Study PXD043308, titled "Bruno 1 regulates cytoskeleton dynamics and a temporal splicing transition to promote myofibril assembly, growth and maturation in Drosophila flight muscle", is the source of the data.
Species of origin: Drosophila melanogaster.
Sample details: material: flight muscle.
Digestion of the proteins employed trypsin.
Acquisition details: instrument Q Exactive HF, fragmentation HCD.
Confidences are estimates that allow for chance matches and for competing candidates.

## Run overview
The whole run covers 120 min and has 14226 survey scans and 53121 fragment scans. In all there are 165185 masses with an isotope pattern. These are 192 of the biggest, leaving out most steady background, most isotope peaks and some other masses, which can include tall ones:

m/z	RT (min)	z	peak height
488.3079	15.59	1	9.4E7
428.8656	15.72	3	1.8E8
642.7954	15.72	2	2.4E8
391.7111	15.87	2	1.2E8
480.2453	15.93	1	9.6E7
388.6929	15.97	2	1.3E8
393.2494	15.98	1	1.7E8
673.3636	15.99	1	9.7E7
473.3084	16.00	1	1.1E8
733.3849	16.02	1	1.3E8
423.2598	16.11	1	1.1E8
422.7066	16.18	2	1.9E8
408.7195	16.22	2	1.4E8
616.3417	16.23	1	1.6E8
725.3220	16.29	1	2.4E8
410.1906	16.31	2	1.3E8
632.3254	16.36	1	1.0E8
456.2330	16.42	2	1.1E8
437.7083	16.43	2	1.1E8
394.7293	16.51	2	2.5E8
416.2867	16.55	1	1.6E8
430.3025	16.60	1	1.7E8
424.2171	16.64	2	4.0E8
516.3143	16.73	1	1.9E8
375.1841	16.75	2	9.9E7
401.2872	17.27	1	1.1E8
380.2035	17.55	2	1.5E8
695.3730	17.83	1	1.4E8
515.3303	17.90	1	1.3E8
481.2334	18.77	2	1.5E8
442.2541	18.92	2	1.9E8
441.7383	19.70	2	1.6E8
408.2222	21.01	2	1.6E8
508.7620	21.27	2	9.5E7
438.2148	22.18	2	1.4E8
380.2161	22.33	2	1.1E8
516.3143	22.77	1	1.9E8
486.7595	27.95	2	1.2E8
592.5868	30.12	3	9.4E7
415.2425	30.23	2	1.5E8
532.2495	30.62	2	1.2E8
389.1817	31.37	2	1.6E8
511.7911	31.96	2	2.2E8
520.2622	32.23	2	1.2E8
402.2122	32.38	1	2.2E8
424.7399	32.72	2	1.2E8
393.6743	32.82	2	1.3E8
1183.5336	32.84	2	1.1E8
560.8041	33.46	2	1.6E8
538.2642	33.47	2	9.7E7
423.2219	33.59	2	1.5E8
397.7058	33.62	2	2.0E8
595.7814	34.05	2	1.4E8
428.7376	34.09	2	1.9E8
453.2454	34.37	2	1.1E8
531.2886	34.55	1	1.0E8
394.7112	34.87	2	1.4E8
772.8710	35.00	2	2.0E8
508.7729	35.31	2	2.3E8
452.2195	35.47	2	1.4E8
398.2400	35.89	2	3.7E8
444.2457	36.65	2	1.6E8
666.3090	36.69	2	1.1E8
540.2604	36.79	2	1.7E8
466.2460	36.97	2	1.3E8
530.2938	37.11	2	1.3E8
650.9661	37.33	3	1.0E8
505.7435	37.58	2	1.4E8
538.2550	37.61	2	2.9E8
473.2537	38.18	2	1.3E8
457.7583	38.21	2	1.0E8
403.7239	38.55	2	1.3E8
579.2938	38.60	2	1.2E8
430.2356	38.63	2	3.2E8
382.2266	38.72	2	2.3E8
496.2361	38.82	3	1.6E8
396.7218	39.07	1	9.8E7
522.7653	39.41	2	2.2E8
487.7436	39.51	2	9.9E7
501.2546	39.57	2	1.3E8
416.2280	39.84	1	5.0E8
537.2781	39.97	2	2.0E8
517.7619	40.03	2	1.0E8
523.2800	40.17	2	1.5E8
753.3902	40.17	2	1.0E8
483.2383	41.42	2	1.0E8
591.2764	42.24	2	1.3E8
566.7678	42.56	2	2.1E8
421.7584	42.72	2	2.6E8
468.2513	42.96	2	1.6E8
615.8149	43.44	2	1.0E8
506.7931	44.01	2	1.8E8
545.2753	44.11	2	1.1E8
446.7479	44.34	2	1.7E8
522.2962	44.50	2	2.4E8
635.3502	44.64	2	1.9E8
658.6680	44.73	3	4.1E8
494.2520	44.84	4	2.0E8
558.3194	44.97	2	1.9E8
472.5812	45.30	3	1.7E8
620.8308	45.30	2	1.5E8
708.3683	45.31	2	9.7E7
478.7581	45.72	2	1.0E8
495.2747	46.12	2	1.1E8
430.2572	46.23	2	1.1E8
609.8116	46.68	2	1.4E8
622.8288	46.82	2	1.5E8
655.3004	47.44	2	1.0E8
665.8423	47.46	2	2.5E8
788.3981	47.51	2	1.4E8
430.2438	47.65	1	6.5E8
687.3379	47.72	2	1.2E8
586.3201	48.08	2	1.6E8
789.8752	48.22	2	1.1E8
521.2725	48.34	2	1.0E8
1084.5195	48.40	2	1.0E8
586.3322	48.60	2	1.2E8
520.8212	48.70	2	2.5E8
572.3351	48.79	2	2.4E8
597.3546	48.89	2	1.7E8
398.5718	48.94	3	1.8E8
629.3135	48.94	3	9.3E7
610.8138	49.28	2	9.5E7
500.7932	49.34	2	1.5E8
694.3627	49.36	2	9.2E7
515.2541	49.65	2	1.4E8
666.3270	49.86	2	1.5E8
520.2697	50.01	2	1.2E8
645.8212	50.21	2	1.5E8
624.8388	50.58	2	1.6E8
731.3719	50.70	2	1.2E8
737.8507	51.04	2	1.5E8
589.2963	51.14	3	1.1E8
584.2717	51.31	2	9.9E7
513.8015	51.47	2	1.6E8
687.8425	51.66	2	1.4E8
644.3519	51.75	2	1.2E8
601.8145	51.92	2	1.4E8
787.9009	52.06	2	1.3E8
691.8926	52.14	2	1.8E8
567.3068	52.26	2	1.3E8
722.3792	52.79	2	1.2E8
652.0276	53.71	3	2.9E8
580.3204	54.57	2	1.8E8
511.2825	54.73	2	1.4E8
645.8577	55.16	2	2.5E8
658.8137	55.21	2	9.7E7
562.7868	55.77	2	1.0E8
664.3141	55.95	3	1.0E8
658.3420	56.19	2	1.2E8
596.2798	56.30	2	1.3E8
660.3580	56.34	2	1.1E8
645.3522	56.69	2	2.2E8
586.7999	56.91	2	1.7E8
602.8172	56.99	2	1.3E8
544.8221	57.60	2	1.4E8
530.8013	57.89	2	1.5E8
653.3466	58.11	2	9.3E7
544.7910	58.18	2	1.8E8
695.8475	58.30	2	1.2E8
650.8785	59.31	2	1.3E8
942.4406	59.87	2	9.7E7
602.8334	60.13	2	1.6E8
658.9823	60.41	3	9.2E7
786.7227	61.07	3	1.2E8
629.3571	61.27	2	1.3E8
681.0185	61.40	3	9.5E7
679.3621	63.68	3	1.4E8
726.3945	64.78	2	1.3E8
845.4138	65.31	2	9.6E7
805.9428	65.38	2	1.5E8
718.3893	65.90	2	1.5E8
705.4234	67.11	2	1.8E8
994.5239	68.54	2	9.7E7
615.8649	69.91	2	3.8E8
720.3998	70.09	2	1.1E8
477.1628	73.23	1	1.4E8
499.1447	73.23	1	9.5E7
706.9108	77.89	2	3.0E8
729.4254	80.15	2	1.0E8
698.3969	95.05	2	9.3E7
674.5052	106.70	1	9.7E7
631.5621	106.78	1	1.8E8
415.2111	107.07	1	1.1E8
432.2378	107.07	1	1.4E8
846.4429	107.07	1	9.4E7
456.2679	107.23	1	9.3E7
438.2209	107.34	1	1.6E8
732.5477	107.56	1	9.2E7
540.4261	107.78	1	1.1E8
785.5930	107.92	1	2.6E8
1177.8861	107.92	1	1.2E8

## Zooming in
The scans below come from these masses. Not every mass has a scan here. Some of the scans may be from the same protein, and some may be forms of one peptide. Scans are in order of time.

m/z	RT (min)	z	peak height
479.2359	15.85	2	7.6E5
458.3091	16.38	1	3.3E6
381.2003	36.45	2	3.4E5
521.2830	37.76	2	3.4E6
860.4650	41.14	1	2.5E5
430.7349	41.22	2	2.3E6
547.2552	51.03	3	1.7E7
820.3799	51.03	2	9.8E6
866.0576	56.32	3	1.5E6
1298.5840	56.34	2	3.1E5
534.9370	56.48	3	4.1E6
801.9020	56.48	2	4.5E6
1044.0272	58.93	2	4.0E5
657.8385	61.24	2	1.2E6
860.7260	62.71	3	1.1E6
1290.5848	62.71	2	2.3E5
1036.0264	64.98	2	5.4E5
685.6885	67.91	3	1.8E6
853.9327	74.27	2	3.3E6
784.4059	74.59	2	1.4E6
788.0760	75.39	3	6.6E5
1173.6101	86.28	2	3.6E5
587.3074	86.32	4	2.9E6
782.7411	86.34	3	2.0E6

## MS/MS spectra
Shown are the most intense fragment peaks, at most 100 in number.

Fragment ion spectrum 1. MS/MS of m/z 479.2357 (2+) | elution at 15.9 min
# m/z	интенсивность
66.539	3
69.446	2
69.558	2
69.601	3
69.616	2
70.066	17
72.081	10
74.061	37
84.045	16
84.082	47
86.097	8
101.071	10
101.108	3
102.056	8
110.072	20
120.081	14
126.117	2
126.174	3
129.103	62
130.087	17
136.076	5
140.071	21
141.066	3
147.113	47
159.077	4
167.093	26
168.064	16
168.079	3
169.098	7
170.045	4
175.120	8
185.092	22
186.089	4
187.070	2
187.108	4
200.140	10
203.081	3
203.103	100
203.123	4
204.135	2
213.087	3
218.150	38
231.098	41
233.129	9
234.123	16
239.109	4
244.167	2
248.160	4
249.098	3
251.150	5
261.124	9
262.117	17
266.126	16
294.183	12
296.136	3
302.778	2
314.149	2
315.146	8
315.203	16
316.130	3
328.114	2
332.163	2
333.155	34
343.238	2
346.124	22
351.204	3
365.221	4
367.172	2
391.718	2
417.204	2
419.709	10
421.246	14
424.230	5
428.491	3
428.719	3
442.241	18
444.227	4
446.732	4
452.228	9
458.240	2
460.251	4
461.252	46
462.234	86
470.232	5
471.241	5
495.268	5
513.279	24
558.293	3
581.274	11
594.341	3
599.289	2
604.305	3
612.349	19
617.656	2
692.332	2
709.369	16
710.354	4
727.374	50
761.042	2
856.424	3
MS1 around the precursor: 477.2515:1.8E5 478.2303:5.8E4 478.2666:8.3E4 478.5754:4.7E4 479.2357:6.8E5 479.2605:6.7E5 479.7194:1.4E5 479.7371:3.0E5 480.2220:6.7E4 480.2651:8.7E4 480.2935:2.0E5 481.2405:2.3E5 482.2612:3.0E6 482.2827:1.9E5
Fragment assignments: 72.081 = V immonium, 74.061 = a1, 84.045 = E-H2O immonium, 84.082 = K-NH3 immonium, 101.108 = K immonium, 102.056 = E immonium, 110.072 = H immonium, 129.103 = y1-H2O, 130.087 = y1-NH3, 147.113 = y1, 203.103 = a2, 213.087 = b2-H2O, 231.098 = b2, 248.160 = y2, 328.114 = b3-H2O, 346.124 = b3, 367.172 = int. AH(+57.02)T, 419.709 = y7-H2O++, 424.230 = y3-H2O, 442.241 = y3, 470.232 = precursor-H2O++, 495.268 = y4-H2O, 513.279 = y4, 594.341 = y5-H2O, 612.349 = y5, 709.369 = y6-H2O, 710.354 = y6-NH3, 727.374 = y6, 856.424 = y7
Assignment: TEDVAH(+57.02)TK [strong]
Protein: Isocitrate dehydrogenase (NAD(+)) 3 non-catalytic subunit gamma, isoform A (Idh3g, Q8MT18)

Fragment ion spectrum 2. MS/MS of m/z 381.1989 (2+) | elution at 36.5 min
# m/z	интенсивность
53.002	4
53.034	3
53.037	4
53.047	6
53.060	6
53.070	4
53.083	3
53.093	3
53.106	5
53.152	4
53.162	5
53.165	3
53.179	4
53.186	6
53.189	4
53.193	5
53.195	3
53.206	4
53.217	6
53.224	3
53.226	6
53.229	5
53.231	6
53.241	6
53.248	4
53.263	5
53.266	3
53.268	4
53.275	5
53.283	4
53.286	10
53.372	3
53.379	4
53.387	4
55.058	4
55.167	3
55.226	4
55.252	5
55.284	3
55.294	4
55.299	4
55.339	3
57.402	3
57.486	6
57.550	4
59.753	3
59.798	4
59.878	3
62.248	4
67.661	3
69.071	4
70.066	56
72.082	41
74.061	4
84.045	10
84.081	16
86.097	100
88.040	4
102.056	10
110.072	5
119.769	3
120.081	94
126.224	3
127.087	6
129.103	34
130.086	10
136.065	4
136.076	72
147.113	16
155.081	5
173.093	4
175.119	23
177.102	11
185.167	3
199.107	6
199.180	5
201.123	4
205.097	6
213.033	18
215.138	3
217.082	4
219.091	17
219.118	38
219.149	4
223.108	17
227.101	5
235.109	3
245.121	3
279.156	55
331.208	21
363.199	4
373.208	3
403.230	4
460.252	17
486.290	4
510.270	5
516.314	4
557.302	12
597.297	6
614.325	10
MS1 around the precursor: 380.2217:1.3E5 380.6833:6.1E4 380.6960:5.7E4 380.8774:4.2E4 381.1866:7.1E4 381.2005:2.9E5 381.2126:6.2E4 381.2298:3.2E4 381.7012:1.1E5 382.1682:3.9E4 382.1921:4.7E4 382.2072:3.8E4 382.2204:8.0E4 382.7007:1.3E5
Fragment assignments: 70.066 = P immonium, 72.082 = V immonium, 84.045 = E-H2O immonium, 102.056 = E immonium, 120.081 = F immonium, 175.119 = y1, 177.102 = a2, 205.097 = b2, 279.156 = y5++, 331.208 = y3, 460.252 = y4, 557.302 = y5, 597.297 = y6-NH3, 614.325 = y6
Assignment: FGPEGVR [strong]
Protein: RE11719p (CG15239, Q8SZR1)

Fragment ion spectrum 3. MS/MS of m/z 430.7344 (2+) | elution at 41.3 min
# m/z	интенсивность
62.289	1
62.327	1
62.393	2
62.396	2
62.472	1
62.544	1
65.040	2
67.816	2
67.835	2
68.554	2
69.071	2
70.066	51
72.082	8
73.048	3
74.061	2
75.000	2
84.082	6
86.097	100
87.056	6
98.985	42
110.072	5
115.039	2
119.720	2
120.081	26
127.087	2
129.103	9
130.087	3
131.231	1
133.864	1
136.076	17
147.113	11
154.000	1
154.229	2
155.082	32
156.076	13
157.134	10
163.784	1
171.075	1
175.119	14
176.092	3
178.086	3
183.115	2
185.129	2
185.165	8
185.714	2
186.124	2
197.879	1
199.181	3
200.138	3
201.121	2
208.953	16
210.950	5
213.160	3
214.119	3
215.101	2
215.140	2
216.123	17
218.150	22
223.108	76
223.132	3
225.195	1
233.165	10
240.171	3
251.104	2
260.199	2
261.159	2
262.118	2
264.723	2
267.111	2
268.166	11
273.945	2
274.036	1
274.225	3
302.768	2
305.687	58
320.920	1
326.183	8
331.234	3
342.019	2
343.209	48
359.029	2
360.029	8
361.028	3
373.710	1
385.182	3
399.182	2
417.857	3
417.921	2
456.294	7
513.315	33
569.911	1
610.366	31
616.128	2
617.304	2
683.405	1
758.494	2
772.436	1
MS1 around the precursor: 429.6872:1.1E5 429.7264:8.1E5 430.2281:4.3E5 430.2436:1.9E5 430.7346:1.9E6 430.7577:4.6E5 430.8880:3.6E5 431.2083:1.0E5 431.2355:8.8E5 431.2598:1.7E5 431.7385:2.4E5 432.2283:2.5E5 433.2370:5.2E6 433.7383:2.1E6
Fragment assignments: 70.066 = P immonium, 86.097 = L/I immonium, 127.087 = int. PG-CO, 136.076 = Y immonium, 155.082 = int. PG, 175.119 = y1, 223.108 = a2, 251.104 = b2, 268.166 = int. PGI, 305.687 = y6++, 326.183 = y3-NH3, 343.209 = y3, 456.294 = y4, 513.315 = y5, 610.366 = y6
Assignment: SYPGIPAR [strong]
Protein: Isocitrate dehydrogenase (NAD(+)) 3 non-catalytic subunit gamma, isoform A (Idh3g, Q8MT18)

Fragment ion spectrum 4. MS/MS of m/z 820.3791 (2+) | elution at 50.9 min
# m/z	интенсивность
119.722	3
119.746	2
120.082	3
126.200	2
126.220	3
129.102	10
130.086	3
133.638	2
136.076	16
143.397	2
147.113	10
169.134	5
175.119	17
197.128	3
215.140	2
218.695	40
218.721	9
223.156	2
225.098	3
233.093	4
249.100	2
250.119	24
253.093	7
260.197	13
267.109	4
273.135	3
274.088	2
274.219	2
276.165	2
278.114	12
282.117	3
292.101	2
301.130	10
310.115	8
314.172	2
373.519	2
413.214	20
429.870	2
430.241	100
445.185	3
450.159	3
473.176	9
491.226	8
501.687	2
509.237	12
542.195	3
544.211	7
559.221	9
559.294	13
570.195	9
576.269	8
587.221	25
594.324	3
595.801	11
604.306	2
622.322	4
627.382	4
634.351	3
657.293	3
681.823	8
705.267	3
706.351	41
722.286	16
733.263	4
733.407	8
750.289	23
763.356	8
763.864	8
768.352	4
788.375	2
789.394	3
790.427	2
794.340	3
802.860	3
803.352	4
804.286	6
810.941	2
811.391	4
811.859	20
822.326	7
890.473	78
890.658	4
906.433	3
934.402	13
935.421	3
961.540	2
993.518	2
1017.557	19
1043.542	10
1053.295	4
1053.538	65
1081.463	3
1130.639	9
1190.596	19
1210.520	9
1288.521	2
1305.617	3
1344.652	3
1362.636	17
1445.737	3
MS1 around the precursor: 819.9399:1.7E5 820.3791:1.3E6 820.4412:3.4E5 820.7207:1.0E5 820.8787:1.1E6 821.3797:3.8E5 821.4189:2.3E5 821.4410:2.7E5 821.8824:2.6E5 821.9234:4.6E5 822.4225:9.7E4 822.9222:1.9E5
Fragment assignments: 120.082 = F immonium, 136.076 = Y immonium, 175.119 = y1, 225.098 = int. DH-CO, 250.119 = a2, 253.093 = int. DH, 273.135 = int. HY-CO, 276.165 = y2, 278.114 = b2, 301.130 = int. HY, 310.115 = int. GDH, 413.214 = y4-NH3, 430.241 = y4, 450.159 = b4, 473.176 = int. YGDH, 570.195 = b5-NH3, 587.221 = b5, 595.801 = y10++, 681.823 = y12++, 706.351 = y6, 722.286 = a6, 733.263 = b6-NH3, 750.289 = b6, 763.356 = y13++, 763.864 = y13++ iso1, 804.286 = b7-NH3, 811.859 = precursor-NH3++, 890.473 = y8, 934.402 = b8, 1053.538 = y9, 1081.463 = b9, 1190.596 = y10, 1210.520 = b10, 1305.617 = y11, 1344.652 = y12-H2O, 1362.636 = y12
Assignment: NYGDHYAIFEPGTR [very strong]
Protein: Isocitrate dehydrogenase (NAD(+)) 3 non-catalytic subunit gamma, isoform A (Idh3g, Q8MT18)
Another precursor seems to contribute: ELEHIGQVTTVGDLK/2 at m/z 819.94, with 147.113 = y1, 260.197 = y2, 509.237 = b4, 622.322 = b5, 733.407 = y7, 1017.557 = y10, 1130.639 = y11

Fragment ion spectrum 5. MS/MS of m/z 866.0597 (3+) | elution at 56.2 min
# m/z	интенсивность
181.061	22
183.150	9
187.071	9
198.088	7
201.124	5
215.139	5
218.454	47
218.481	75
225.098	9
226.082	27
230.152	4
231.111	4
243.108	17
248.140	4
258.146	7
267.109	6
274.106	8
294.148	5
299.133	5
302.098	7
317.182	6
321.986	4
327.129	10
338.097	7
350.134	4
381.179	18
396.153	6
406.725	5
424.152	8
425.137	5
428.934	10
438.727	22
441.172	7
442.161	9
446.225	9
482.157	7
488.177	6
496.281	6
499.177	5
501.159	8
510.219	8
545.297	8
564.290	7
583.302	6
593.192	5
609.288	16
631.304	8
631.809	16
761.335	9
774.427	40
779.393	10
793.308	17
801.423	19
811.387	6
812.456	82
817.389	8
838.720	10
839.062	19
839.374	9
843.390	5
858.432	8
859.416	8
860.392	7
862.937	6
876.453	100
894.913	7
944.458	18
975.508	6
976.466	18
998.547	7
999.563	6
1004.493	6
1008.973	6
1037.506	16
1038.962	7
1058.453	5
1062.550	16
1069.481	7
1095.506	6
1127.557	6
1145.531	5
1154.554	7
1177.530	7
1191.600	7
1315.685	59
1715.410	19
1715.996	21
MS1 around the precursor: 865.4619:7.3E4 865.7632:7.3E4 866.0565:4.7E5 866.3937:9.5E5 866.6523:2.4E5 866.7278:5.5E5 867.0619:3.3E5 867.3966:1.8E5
Fragment assignments: 225.098 = b2-H2O, 226.082 = b2-NH3, 243.108 = b2, 294.148 = y2, 302.098 = int. DGE, 317.182 = y3-CH4SO, 327.129 = b3-NH3, 350.134 = int. GEY, 381.179 = y3, 396.153 = int. EHE, 406.725 = y8-CH4SO++, 438.727 = y8++, 441.172 = b4-H2O, 442.161 = b4-NH3, 446.225 = y4-CH4SO, 499.177 = b5-NH3, 510.219 = y4, 583.302 = int. PGIVES, 609.288 = y5, 779.393 = y7, 858.432 = y8-H2O, 859.416 = y15++, 860.392 = precursor-NH3+++, 876.453 = y8, 894.913 = y16++, 944.458 = y17-CH4SO++, 975.508 = y9, 976.466 = y17++, 998.547 = y10-CH4SO, 1062.550 = y10, 1069.481 = y19++, 1145.531 = y21-CH4SO++, 1177.530 = y21++, 1191.600 = y11
Assignment: QNTDGEYAM(+15.99)LEHESVPGIVESM(+15.99)K [very strong]
Protein: Isocitrate dehydrogenase (NAD(+)) 3 non-catalytic subunit gamma, isoform A (Idh3g, Q8MT18)

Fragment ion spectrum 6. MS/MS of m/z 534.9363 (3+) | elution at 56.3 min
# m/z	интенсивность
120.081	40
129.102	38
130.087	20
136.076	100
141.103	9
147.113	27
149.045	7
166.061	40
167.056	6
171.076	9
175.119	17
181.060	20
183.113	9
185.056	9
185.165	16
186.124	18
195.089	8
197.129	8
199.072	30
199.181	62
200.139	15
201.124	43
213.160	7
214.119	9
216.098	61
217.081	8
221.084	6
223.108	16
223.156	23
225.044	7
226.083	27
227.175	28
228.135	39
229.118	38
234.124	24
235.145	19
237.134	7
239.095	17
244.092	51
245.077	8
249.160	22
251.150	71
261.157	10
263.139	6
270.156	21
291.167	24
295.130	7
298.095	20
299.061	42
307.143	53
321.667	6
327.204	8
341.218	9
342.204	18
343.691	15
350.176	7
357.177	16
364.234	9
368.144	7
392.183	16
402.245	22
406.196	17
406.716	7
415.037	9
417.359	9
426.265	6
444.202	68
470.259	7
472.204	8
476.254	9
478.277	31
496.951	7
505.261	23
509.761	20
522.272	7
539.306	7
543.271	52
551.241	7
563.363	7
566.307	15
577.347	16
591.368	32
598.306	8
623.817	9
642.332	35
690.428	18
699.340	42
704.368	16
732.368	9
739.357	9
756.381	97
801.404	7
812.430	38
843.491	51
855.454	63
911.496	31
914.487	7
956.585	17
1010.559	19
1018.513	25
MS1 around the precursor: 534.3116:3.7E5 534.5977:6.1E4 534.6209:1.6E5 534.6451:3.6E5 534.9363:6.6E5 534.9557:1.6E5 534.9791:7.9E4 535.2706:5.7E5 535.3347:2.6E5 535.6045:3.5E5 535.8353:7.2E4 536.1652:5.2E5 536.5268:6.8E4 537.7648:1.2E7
Fragment assignments: 129.102 = y1-H2O, 130.087 = y1-NH3, 136.076 = Y immonium, 147.113 = y1, 216.098 = a2, 226.083 = b2-H2O, 244.092 = b2, 307.143 = y2, 342.204 = int. LDL, 357.177 = b3, 392.183 = int. DLY, 444.202 = y3, 472.204 = b4, 476.254 = int. YVNV, 509.761 = y8++, 543.271 = y4, 566.307 = y9++, 623.817 = y10++, 642.332 = y5, 739.357 = y6-NH3, 756.381 = y6, 855.454 = y7, 1018.513 = y8
Assignment: NELDLYVNVVHC(+57.02)K [very strong]
Protein: Isocitrate dehydrogenase (NAD(+)) 3 non-catalytic subunit gamma, isoform A (Idh3g, Q8MT18)

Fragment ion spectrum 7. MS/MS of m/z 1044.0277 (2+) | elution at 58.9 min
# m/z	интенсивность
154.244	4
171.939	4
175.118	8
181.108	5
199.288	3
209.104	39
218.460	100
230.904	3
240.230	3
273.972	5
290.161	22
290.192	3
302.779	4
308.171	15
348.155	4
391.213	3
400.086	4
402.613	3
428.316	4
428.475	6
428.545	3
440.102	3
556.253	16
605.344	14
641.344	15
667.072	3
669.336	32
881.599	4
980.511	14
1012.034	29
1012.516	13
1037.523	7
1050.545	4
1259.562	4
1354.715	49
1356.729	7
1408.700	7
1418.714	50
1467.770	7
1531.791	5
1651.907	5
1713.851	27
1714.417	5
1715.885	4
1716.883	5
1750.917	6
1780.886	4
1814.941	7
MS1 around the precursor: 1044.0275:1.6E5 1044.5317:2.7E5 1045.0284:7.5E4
Fragment assignments: 175.118 = y1, 181.108 = a2, 209.104 = b2, 290.161 = b3-H2O, 308.171 = b3, 391.213 = b4-H2O, 556.253 = b5, 605.344 = b6-CH4SO, 641.344 = a6, 669.336 = b6, 1037.523 = y9, 1050.545 = b11, 1354.715 = y14-CH4SO, 1418.714 = y14, 1531.791 = y15, 1715.885 = y17-CH4SO, 1716.883 = y17-CH4SO iso1, 1814.941 = y18-CH4SO
Assignment: HAVTM(+15.99)LPGGGIGPELM(+15.99)GYVR [strong]
Protein: Isocitrate dehydrogenase (NAD(+)) 3 non-catalytic subunit gamma, isoform A (Idh3g, Q8MT18)

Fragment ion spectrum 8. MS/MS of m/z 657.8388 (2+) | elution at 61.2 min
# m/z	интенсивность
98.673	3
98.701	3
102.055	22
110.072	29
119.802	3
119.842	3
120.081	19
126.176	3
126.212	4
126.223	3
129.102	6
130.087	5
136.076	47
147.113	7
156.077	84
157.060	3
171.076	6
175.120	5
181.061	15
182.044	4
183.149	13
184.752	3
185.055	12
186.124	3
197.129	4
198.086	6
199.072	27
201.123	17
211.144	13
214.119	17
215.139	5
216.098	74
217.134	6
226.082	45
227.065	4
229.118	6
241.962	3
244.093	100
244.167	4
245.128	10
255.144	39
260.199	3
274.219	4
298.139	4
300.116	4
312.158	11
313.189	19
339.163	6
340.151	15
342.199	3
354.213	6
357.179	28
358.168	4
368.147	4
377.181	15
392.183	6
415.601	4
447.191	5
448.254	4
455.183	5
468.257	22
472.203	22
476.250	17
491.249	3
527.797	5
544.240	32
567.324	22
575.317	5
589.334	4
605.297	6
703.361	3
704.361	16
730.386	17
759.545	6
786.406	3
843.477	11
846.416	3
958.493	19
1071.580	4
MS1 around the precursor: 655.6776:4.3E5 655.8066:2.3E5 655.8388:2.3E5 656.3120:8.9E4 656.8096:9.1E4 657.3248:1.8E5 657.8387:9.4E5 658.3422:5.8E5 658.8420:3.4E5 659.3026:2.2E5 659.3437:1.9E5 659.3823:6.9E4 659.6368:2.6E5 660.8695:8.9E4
Against scan 6, this peptide measures about 288.12 Da lighter. The peaks in common include scan 6's b2, b3 and b4. Shifted by that mass: scan 6's y3 to 156.077 (y1 here), y4 to 255.144 (y2 here), y5 to 354.213 (y3 here), y6 to 468.257 (y4 here), y7 to 567.324 (y5 here).
Fragment assignments: 102.055 = E immonium, 110.072 = H immonium, 136.076 = Y immonium, 156.077 = y1, 186.124 = int. VN-CO, 201.123 = int. LD-CO, 214.119 = int. VN, 216.098 = a2, 226.082 = b2-H2O, 227.065 = b2-NH3, 229.118 = int. LD, 244.093 = b2, 255.144 = y2, 313.189 = int. VNV, 339.163 = b3-H2O, 340.151 = b3-NH3, 342.199 = int. LDL, 354.213 = y3, 357.179 = b3, 377.181 = int. YVN, 392.183 = int. DLY, 455.183 = b4-NH3, 468.257 = y4, 472.203 = b4, 476.250 = int. YVNV, 491.249 = int. DLYV, 567.324 = y5, 730.386 = y6, 843.477 = y7, 958.493 = y8, 1071.580 = y9
Assignment: NELDLYVNVVH [very strong]
Protein: Isocitrate dehydrogenase (NAD(+)) 3 non-catalytic subunit gamma, isoform A (Idh3g, Q8MT18)

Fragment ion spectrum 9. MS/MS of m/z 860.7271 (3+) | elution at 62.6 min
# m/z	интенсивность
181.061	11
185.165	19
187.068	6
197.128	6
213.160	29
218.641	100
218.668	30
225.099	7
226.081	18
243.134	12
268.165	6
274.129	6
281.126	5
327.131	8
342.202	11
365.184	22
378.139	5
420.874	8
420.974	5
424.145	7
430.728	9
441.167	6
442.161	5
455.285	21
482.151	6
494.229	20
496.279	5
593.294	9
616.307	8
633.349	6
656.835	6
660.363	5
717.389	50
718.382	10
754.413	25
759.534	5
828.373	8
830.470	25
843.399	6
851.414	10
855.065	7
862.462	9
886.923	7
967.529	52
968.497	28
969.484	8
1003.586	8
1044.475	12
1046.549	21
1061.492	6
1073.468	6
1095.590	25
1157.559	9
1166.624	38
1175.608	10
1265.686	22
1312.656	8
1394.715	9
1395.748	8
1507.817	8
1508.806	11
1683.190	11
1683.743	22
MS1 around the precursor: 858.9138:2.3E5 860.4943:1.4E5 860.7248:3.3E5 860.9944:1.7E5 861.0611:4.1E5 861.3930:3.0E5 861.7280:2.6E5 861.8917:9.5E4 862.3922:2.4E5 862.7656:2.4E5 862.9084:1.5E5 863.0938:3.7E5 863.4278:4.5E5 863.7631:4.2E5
Against scan 5, the neutral mass is about 16.00 Da lighter. Shifted by that mass, divided by the ion's charge: scan 5's y3 to 365.184, y4 to 494.229, y5 to 593.294, y8++ to 430.728, y10 to 1046.549.
Fragment assignments: 225.099 = b2-H2O, 226.081 = b2-NH3, 327.131 = b3-NH3, 365.184 = y3, 430.728 = y8++, 441.167 = b4-H2O, 442.161 = b4-NH3, 494.229 = y4, 593.294 = y5, 656.835 = y12++, 851.414 = y15++, 855.065 = precursor-NH3+++, 886.923 = y16++, 1046.549 = y10, 1061.492 = y19++, 1175.608 = y11, 1312.656 = y12
Assignment: QNTDGEYAM(+15.99)LEHESVPGIVESMK [strong]
Protein: Isocitrate dehydrogenase (NAD(+)) 3 non-catalytic subunit gamma, isoform A (Idh3g, Q8MT18)

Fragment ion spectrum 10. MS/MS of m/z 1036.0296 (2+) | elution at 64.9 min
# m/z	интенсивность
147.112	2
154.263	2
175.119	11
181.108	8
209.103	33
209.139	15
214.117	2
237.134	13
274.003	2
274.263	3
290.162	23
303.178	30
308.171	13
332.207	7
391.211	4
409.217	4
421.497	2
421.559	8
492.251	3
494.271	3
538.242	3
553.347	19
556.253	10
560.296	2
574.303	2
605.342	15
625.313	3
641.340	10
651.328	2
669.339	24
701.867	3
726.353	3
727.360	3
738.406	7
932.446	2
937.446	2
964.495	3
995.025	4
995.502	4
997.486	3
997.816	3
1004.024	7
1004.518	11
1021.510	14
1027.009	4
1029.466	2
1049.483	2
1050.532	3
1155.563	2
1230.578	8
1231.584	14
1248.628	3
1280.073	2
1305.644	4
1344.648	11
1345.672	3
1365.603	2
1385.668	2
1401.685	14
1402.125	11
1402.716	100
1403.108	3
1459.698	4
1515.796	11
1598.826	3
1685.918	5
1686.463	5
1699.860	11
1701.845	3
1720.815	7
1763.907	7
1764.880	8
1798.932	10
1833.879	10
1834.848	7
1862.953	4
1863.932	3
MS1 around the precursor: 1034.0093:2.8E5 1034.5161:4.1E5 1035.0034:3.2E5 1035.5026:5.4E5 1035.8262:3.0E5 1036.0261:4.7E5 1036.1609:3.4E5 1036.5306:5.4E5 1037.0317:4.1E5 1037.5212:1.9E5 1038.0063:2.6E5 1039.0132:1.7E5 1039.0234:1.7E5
Against scan 7, this peptide measures about 16.00 Da lighter. Shared peaks include scan 7's b2, b3, b5, b6, b11 and y1. Moved by the same mass: that scan's y9 to 1021.510, y14 to 1402.716, y15 to 1515.796.
Fragment assignments: 175.119 = y1, 181.108 = a2, 209.103 = b2, 290.162 = b3-H2O, 308.171 = b3, 391.211 = b4-H2O, 409.217 = b4, 494.271 = y4, 538.242 = b5-H2O, 556.253 = b5, 605.342 = b6-CH4SO, 625.313 = y5, 641.340 = a6, 651.328 = b6-H2O, 669.339 = b6, 701.867 = y14++, 738.406 = y6, 937.446 = b10, 964.495 = y8, 1004.024 = precursor-CH4SO++, 1004.518 = precursor-CH4SO++ iso1, 1021.510 = y9, 1027.009 = precursor-H2O++, 1050.532 = b11, 1248.628 = y12, 1305.644 = y13, 1385.668 = y14-NH3, 1402.716 = y14, 1515.796 = y15, 1598.826 = y16-CH4SO, 1763.907 = y17, 1862.953 = y18
Assignment: HAVTM(+15.99)LPGGGIGPELMGYVR [very strong]
Protein: Isocitrate dehydrogenase (NAD(+)) 3 non-catalytic subunit gamma, isoform A (Idh3g, Q8MT18)

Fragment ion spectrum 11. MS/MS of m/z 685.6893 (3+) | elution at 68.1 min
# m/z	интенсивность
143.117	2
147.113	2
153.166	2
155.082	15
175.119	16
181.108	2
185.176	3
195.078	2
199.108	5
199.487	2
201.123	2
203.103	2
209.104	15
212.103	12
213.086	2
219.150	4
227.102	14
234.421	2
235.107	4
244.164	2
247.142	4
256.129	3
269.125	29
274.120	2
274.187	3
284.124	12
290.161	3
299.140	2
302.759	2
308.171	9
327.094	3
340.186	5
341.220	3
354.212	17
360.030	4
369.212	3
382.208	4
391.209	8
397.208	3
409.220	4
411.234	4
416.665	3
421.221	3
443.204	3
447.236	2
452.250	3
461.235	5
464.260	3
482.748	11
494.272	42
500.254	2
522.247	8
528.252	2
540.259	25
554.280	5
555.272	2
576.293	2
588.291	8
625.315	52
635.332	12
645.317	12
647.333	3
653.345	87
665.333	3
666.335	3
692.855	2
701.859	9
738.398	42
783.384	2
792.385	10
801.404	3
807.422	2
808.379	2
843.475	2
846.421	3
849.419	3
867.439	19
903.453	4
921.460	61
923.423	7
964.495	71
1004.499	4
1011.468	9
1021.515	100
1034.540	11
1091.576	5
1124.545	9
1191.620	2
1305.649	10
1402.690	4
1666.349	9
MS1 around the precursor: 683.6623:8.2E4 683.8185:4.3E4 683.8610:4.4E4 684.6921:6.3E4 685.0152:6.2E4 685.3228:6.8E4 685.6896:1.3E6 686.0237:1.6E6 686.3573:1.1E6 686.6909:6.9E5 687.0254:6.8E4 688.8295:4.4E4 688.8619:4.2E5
Compared with scan 10, the neutral mass is about 16.00 Da lighter. Shared peaks include that scan's y1, y4, y5, y6, y8, y9, y13 and y14++. Shifted by that mass: scan 10's b5 to 540.259, b6 to 653.345, b10 to 921.460, b11 to 1034.540.
Fragment assignments: 155.082 = int. PG, 175.119 = y1, 181.108 = a2, 199.108 = int. PE-CO, 201.123 = int. VT, 209.104 = b2, 212.103 = int. PGG, 227.102 = int. PE, 269.125 = int. PGGG, 274.187 = y2, 284.124 = int. GPE, 290.161 = b3-H2O, 308.171 = b3, 340.186 = int. PEL, 382.208 = int. PGGGI, 391.209 = b4-H2O, 397.208 = int. IGPE, 409.220 = b4, 461.235 = b10++, 482.748 = y8++, 494.272 = y4, 522.247 = b5-H2O, 528.252 = int. PELMG, 540.259 = b5, 625.315 = y5, 635.332 = b6-H2O, 653.345 = b6, 692.855 = y14-H2O++, 701.859 = y14++, 738.398 = y6, 807.422 = b8, 846.421 = b9-H2O, 849.419 = y7-H2O, 867.439 = y7, 903.453 = b10-H2O, 921.460 = b10, 964.495 = y8, 1004.499 = y9-NH3, 1021.515 = y9, 1034.540 = b11, 1091.576 = b12, 1191.620 = y11, 1305.649 = y13
Assignment: HAVTMLPGGGIGPELMGYVR [very strong]
Protein: Isocitrate dehydrogenase (NAD(+)) 3 non-catalytic subunit gamma, isoform A (Idh3g, Q8MT18)

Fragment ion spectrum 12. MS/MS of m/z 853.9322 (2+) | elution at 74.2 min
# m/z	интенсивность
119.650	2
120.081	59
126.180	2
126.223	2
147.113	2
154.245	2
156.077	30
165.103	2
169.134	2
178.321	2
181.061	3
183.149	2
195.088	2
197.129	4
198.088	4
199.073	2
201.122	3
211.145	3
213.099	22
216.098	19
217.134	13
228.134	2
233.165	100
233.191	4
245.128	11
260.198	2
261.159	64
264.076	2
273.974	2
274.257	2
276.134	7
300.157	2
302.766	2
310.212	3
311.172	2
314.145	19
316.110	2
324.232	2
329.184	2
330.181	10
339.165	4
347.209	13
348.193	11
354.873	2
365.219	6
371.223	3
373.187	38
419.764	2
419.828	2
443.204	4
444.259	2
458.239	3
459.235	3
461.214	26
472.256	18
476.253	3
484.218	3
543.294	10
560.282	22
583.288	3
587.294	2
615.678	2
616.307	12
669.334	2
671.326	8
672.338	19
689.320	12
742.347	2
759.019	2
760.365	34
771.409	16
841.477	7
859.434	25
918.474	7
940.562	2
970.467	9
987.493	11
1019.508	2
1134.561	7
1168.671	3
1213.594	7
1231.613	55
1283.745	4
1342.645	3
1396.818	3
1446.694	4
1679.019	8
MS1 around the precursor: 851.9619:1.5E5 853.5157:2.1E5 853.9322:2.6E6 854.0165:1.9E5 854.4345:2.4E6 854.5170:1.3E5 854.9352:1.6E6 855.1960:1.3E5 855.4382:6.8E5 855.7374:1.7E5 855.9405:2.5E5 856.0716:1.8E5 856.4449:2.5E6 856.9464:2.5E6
Fragment assignments: none made
Assignment: no confident match

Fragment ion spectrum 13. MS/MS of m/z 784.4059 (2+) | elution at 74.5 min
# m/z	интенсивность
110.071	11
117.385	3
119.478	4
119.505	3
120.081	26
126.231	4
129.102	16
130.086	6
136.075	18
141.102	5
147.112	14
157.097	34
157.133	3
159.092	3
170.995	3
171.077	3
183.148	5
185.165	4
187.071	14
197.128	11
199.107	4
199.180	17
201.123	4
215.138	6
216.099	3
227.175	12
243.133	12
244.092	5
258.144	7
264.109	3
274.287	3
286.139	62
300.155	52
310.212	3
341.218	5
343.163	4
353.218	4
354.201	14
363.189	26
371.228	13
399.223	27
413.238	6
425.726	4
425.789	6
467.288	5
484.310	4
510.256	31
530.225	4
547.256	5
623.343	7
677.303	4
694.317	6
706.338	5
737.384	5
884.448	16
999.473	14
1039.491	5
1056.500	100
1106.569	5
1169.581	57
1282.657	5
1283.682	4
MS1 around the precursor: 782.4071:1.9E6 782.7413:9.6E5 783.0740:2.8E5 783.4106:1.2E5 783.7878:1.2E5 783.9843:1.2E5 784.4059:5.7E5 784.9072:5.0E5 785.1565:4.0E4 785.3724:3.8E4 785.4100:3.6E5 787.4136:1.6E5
Fragment assignments: 120.081 = F immonium, 129.102 = a2, 130.086 = y1-NH3, 147.112 = y1, 157.097 = b2, 187.071 = int. GE, 199.180 = int. LL-CO, 215.138 = int. EL-CO, 227.175 = int. LL, 243.133 = int. EL, 258.144 = a3, 286.139 = b3, 300.155 = int. GEL, 363.189 = y3, 371.228 = a4, 399.223 = b4, 413.238 = int. GELL, 510.256 = y4, 623.343 = y5, 737.384 = y6, 884.448 = y7, 999.473 = y8, 1056.500 = y9, 1169.581 = y10, 1282.657 = y11
Assignment: VGELLGDFNLFSEK [very strong]
Protein: Adenylosuccinate synthetase (Adss, Q9Y0Y2)

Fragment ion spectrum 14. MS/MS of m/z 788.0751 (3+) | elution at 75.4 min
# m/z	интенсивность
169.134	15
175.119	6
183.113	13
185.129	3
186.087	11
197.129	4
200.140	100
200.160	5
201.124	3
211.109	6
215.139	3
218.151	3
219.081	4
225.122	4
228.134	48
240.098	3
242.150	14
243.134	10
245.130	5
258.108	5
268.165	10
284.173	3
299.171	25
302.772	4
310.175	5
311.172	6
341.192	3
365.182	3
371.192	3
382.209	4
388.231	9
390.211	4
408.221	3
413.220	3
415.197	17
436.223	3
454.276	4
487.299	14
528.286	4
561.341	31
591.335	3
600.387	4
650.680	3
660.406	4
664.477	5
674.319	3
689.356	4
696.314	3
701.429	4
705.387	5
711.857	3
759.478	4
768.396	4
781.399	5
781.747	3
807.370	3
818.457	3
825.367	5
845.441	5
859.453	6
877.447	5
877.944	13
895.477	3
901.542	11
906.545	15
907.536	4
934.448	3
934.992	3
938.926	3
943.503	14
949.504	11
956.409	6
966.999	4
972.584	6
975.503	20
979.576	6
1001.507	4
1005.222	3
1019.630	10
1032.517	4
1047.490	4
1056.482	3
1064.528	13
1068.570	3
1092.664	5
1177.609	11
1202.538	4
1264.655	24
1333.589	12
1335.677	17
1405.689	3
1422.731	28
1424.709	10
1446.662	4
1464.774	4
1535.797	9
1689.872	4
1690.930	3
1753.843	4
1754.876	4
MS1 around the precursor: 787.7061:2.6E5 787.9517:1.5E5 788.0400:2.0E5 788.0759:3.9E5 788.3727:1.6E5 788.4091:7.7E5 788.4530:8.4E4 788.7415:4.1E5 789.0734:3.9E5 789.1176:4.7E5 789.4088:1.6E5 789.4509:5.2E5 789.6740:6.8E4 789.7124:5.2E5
Fragment assignments: 169.134 = int. PV-CO, 183.113 = int. IS-H2O, 185.129 = int. IA, 186.087 = int. AN, 197.129 = int. PV, 200.140 = a2, 201.124 = int. IS, 211.109 = b2-NH3, 219.081 = int. AM(+15.99), 228.134 = b2, 245.130 = int. ML, 268.165 = int. PVA, 284.173 = y2, 299.171 = b3, 311.172 = int. NPV, 341.192 = y3, 382.209 = int. ANPV, 413.220 = b4, 415.197 = int. PVAM(+15.99), 454.276 = y4, 528.286 = int. PVAM(+15.99)I, 591.335 = y5, 705.387 = y6, 711.857 = y13++, 768.396 = y14++, 818.457 = y7, 845.441 = y16-CH4SO++, 877.447 = y16++, 943.503 = y18-CH4SO++, 949.504 = y8, 966.999 = y18-NH3++, 975.503 = y18++, 1032.517 = y19++, 1047.490 = y9-NH3, 1064.528 = y9, 1177.609 = y10, 1264.655 = y11, 1335.677 = y12, 1405.689 = y13-NH3, 1422.731 = y13, 1535.797 = y14, 1689.872 = y16-CH4SO, 1753.843 = y16, 1754.876 = b17-NH3
Assignment: NIANPVAM(+15.99)ISASIDMLNHLGHK [very strong]
Protein: Isocitrate dehydrogenase (NAD(+)) 3 non-catalytic subunit gamma, isoform A (Idh3g, Q8MT18)

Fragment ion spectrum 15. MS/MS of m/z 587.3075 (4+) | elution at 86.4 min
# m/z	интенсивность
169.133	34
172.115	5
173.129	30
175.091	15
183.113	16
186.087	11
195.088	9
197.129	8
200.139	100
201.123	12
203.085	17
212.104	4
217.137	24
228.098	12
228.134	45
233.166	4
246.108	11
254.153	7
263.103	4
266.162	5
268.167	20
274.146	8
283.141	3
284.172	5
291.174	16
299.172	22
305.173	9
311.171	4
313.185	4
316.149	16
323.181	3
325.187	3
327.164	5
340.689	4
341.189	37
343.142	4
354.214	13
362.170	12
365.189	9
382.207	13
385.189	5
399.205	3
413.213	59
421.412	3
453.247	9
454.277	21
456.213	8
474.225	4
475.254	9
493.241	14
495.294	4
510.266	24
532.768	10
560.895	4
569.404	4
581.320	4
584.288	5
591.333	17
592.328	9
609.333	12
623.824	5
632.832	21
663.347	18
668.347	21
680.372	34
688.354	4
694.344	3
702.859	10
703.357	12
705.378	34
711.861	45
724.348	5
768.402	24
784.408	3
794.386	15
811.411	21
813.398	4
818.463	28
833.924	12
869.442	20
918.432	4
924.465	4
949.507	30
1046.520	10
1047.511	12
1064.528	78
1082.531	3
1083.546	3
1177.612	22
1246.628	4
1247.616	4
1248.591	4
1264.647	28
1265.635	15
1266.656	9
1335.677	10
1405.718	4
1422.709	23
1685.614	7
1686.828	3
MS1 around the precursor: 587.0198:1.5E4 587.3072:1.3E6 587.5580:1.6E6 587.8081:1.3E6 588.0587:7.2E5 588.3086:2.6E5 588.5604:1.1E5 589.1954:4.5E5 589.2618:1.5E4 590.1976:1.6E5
Relative to scan 14, this peptide measures about 16.00 Da lighter. Shared peaks include that scan's y8, y9, y10, y11, y12, y13, y13++ and y14++. Moved by the same mass, divided by the ion's charge: scan 14's y16++ to 869.442.
Fragment assignments: 169.133 = int. PV-CO, 173.129 = int. IS-CO, 175.091 = int. AM-CO, 183.113 = int. IS-H2O, 186.087 = int. AN, 195.088 = int. GH, 197.129 = int. PV, 200.139 = a2, 201.123 = int. IS, 203.085 = int. AM, 212.104 = int. NP, 228.098 = int. SAS-H2O, 228.134 = b2, 246.108 = int. SAS, 266.162 = y2-H2O, 268.167 = int. PVA, 283.141 = int. ANP, 284.172 = y2, 299.172 = b3, 311.171 = int. NPV, 316.149 = int. SID, 323.181 = y3-H2O, 341.189 = y3, 382.207 = int. ANPV, 399.205 = int. PVAM, 413.213 = b4, 454.277 = y4, 475.254 = y8++, 493.241 = b5-NH3, 510.266 = b5, 532.768 = y9++, 591.333 = y5, 609.333 = b6, 623.824 = y11-H2O++, 632.832 = y11++, 663.347 = b7-NH3, 668.347 = y12++, 680.372 = b7, 688.354 = y6-NH3, 702.859 = y13-H2O++, 703.357 = y13-H2O++ iso1, 705.378 = y6, 711.861 = y13++, 768.402 = y14++, 794.386 = b8-NH3, 811.411 = b8, 818.463 = y7, 833.924 = y15++, 869.442 = y16++, 949.507 = y8, 1046.520 = y9-H2O, 1047.511 = y9-NH3, 1064.528 = y9, 1177.612 = y10, 1246.628 = y11-H2O, 1247.616 = y11-NH3, 1264.647 = y11, 1335.677 = y12, 1422.709 = y13
Assignment: NIANPVAMISASIDMLNHLGHK [very strong]
Protein: Isocitrate dehydrogenase (NAD(+)) 3 non-catalytic subunit gamma, isoform A (Idh3g, Q8MT18)

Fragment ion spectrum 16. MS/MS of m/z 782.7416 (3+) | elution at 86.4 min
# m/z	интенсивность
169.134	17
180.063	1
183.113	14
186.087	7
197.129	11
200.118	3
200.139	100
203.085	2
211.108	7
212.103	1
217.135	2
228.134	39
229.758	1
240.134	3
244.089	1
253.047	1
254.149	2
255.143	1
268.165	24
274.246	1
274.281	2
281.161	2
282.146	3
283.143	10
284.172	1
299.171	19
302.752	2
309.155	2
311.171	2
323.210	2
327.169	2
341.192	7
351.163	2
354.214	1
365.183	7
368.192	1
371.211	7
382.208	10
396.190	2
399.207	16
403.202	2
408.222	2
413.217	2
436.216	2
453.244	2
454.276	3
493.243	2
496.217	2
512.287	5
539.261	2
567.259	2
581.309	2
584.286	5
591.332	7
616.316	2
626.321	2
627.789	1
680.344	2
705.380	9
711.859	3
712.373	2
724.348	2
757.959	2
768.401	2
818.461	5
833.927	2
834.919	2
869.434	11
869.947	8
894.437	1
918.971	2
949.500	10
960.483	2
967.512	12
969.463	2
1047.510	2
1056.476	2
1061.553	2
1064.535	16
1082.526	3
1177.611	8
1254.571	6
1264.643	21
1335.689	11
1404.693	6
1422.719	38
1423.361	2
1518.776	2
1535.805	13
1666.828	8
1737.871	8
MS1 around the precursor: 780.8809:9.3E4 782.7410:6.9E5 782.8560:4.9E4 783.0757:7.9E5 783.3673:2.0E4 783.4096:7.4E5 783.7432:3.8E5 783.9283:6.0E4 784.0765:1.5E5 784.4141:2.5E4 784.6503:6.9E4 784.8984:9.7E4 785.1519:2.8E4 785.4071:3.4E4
Same neutral mass as scan 15, at another charge and at about the same time. The peaks in common include that scan's y10, y11, y12, y13, y13++, y14++, y15++ and y16++.
Fragment assignments: 169.134 = int. PV-CO, 186.087 = int. AN, 197.129 = int. PV, 200.139 = a2, 203.085 = int. AM, 211.108 = b2-NH3, 212.103 = int. NP, 228.134 = b2, 268.165 = int. PVA, 281.161 = b3-H2O, 282.146 = b3-NH3, 284.172 = y2, 299.171 = b3, 311.171 = int. NPV, 341.192 = y3, 382.208 = int. ANPV, 396.190 = b4-NH3, 399.207 = int. PVAM, 403.202 = int. AMIS, 413.217 = b4, 454.276 = y4, 493.243 = b5-NH3, 512.287 = int. PVAMI, 591.332 = y5, 705.380 = y6, 711.859 = y13++, 768.401 = y14++, 818.461 = y7, 833.927 = y15++, 869.434 = y16++, 918.971 = y17++, 949.500 = y8, 967.512 = y18++, 1047.510 = y9-NH3, 1064.535 = y9, 1177.611 = y10, 1264.643 = y11, 1335.689 = y12, 1404.693 = y13-H2O, 1422.719 = y13, 1518.776 = y14-NH3, 1535.805 = y14, 1666.828 = y15, 1737.871 = y16
Assignment: NIANPVAMISASIDMLNHLGHK [very strong]
Protein: Isocitrate dehydrogenase (NAD(+)) 3 non-catalytic subunit gamma, isoform A (Idh3g, Q8MT18)

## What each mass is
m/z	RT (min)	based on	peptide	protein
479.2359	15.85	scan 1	TEDVAH(+57.02)TK	Idh3g
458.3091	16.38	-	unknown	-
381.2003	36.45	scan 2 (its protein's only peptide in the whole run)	FGPEGVR	RE11719p (Q8SZR1) (rests on one peptide)
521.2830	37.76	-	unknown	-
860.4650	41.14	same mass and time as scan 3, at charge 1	SYPGIPAR	Idh3g
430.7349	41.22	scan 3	SYPGIPAR	Idh3g
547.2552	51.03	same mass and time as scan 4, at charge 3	NYGDHYAIFEPGTR	Idh3g
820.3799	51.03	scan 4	NYGDHYAIFEPGTR	Idh3g
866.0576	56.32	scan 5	QNTDGEYAM(+15.99)LEHESVPGIVESM(+15.99)K	Idh3g
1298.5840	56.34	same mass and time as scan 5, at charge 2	QNTDGEYAM(+15.99)LEHESVPGIVESM(+15.99)K	Idh3g
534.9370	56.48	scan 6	NELDLYVNVVHC(+57.02)K	Idh3g
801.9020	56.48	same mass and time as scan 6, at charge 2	NELDLYVNVVHC(+57.02)K	Idh3g
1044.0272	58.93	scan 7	HAVTM(+15.99)LPGGGIGPELM(+15.99)GYVR	Idh3g
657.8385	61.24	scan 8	NELDLYVNVVH	Idh3g
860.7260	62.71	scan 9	QNTDGEYAM(+15.99)LEHESVPGIVESMK	Idh3g
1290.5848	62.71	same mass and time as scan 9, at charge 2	QNTDGEYAM(+15.99)LEHESVPGIVESMK	Idh3g
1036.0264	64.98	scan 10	HAVTM(+15.99)LPGGGIGPELMGYVR	Idh3g
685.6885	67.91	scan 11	HAVTMLPGGGIGPELMGYVR	Idh3g
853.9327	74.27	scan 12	unknown	-
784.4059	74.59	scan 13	VGELLGDFNLFSEK	Adss
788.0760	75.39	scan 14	NIANPVAM(+15.99)ISASIDMLNHLGHK	Idh3g
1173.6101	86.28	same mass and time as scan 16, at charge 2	NIANPVAMISASIDMLNHLGHK	Idh3g
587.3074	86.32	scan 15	NIANPVAMISASIDMLNHLGHK	Idh3g
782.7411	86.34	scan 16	NIANPVAMISASIDMLNHLGHK	Idh3g

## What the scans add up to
- Scans 1, 3, 4, 5, 6, 7, 8, 9, 10, 11, 14, 15 and 16: 8 peptides of Isocitrate dehydrogenase (NAD(+)) 3 non-catalytic subunit gamma, isoform A (Idh3g, Q8MT18). These scans cover residues 30-37, 58-77, 140-160, 171-193, 301-314 and 324-345 of its 402 residues.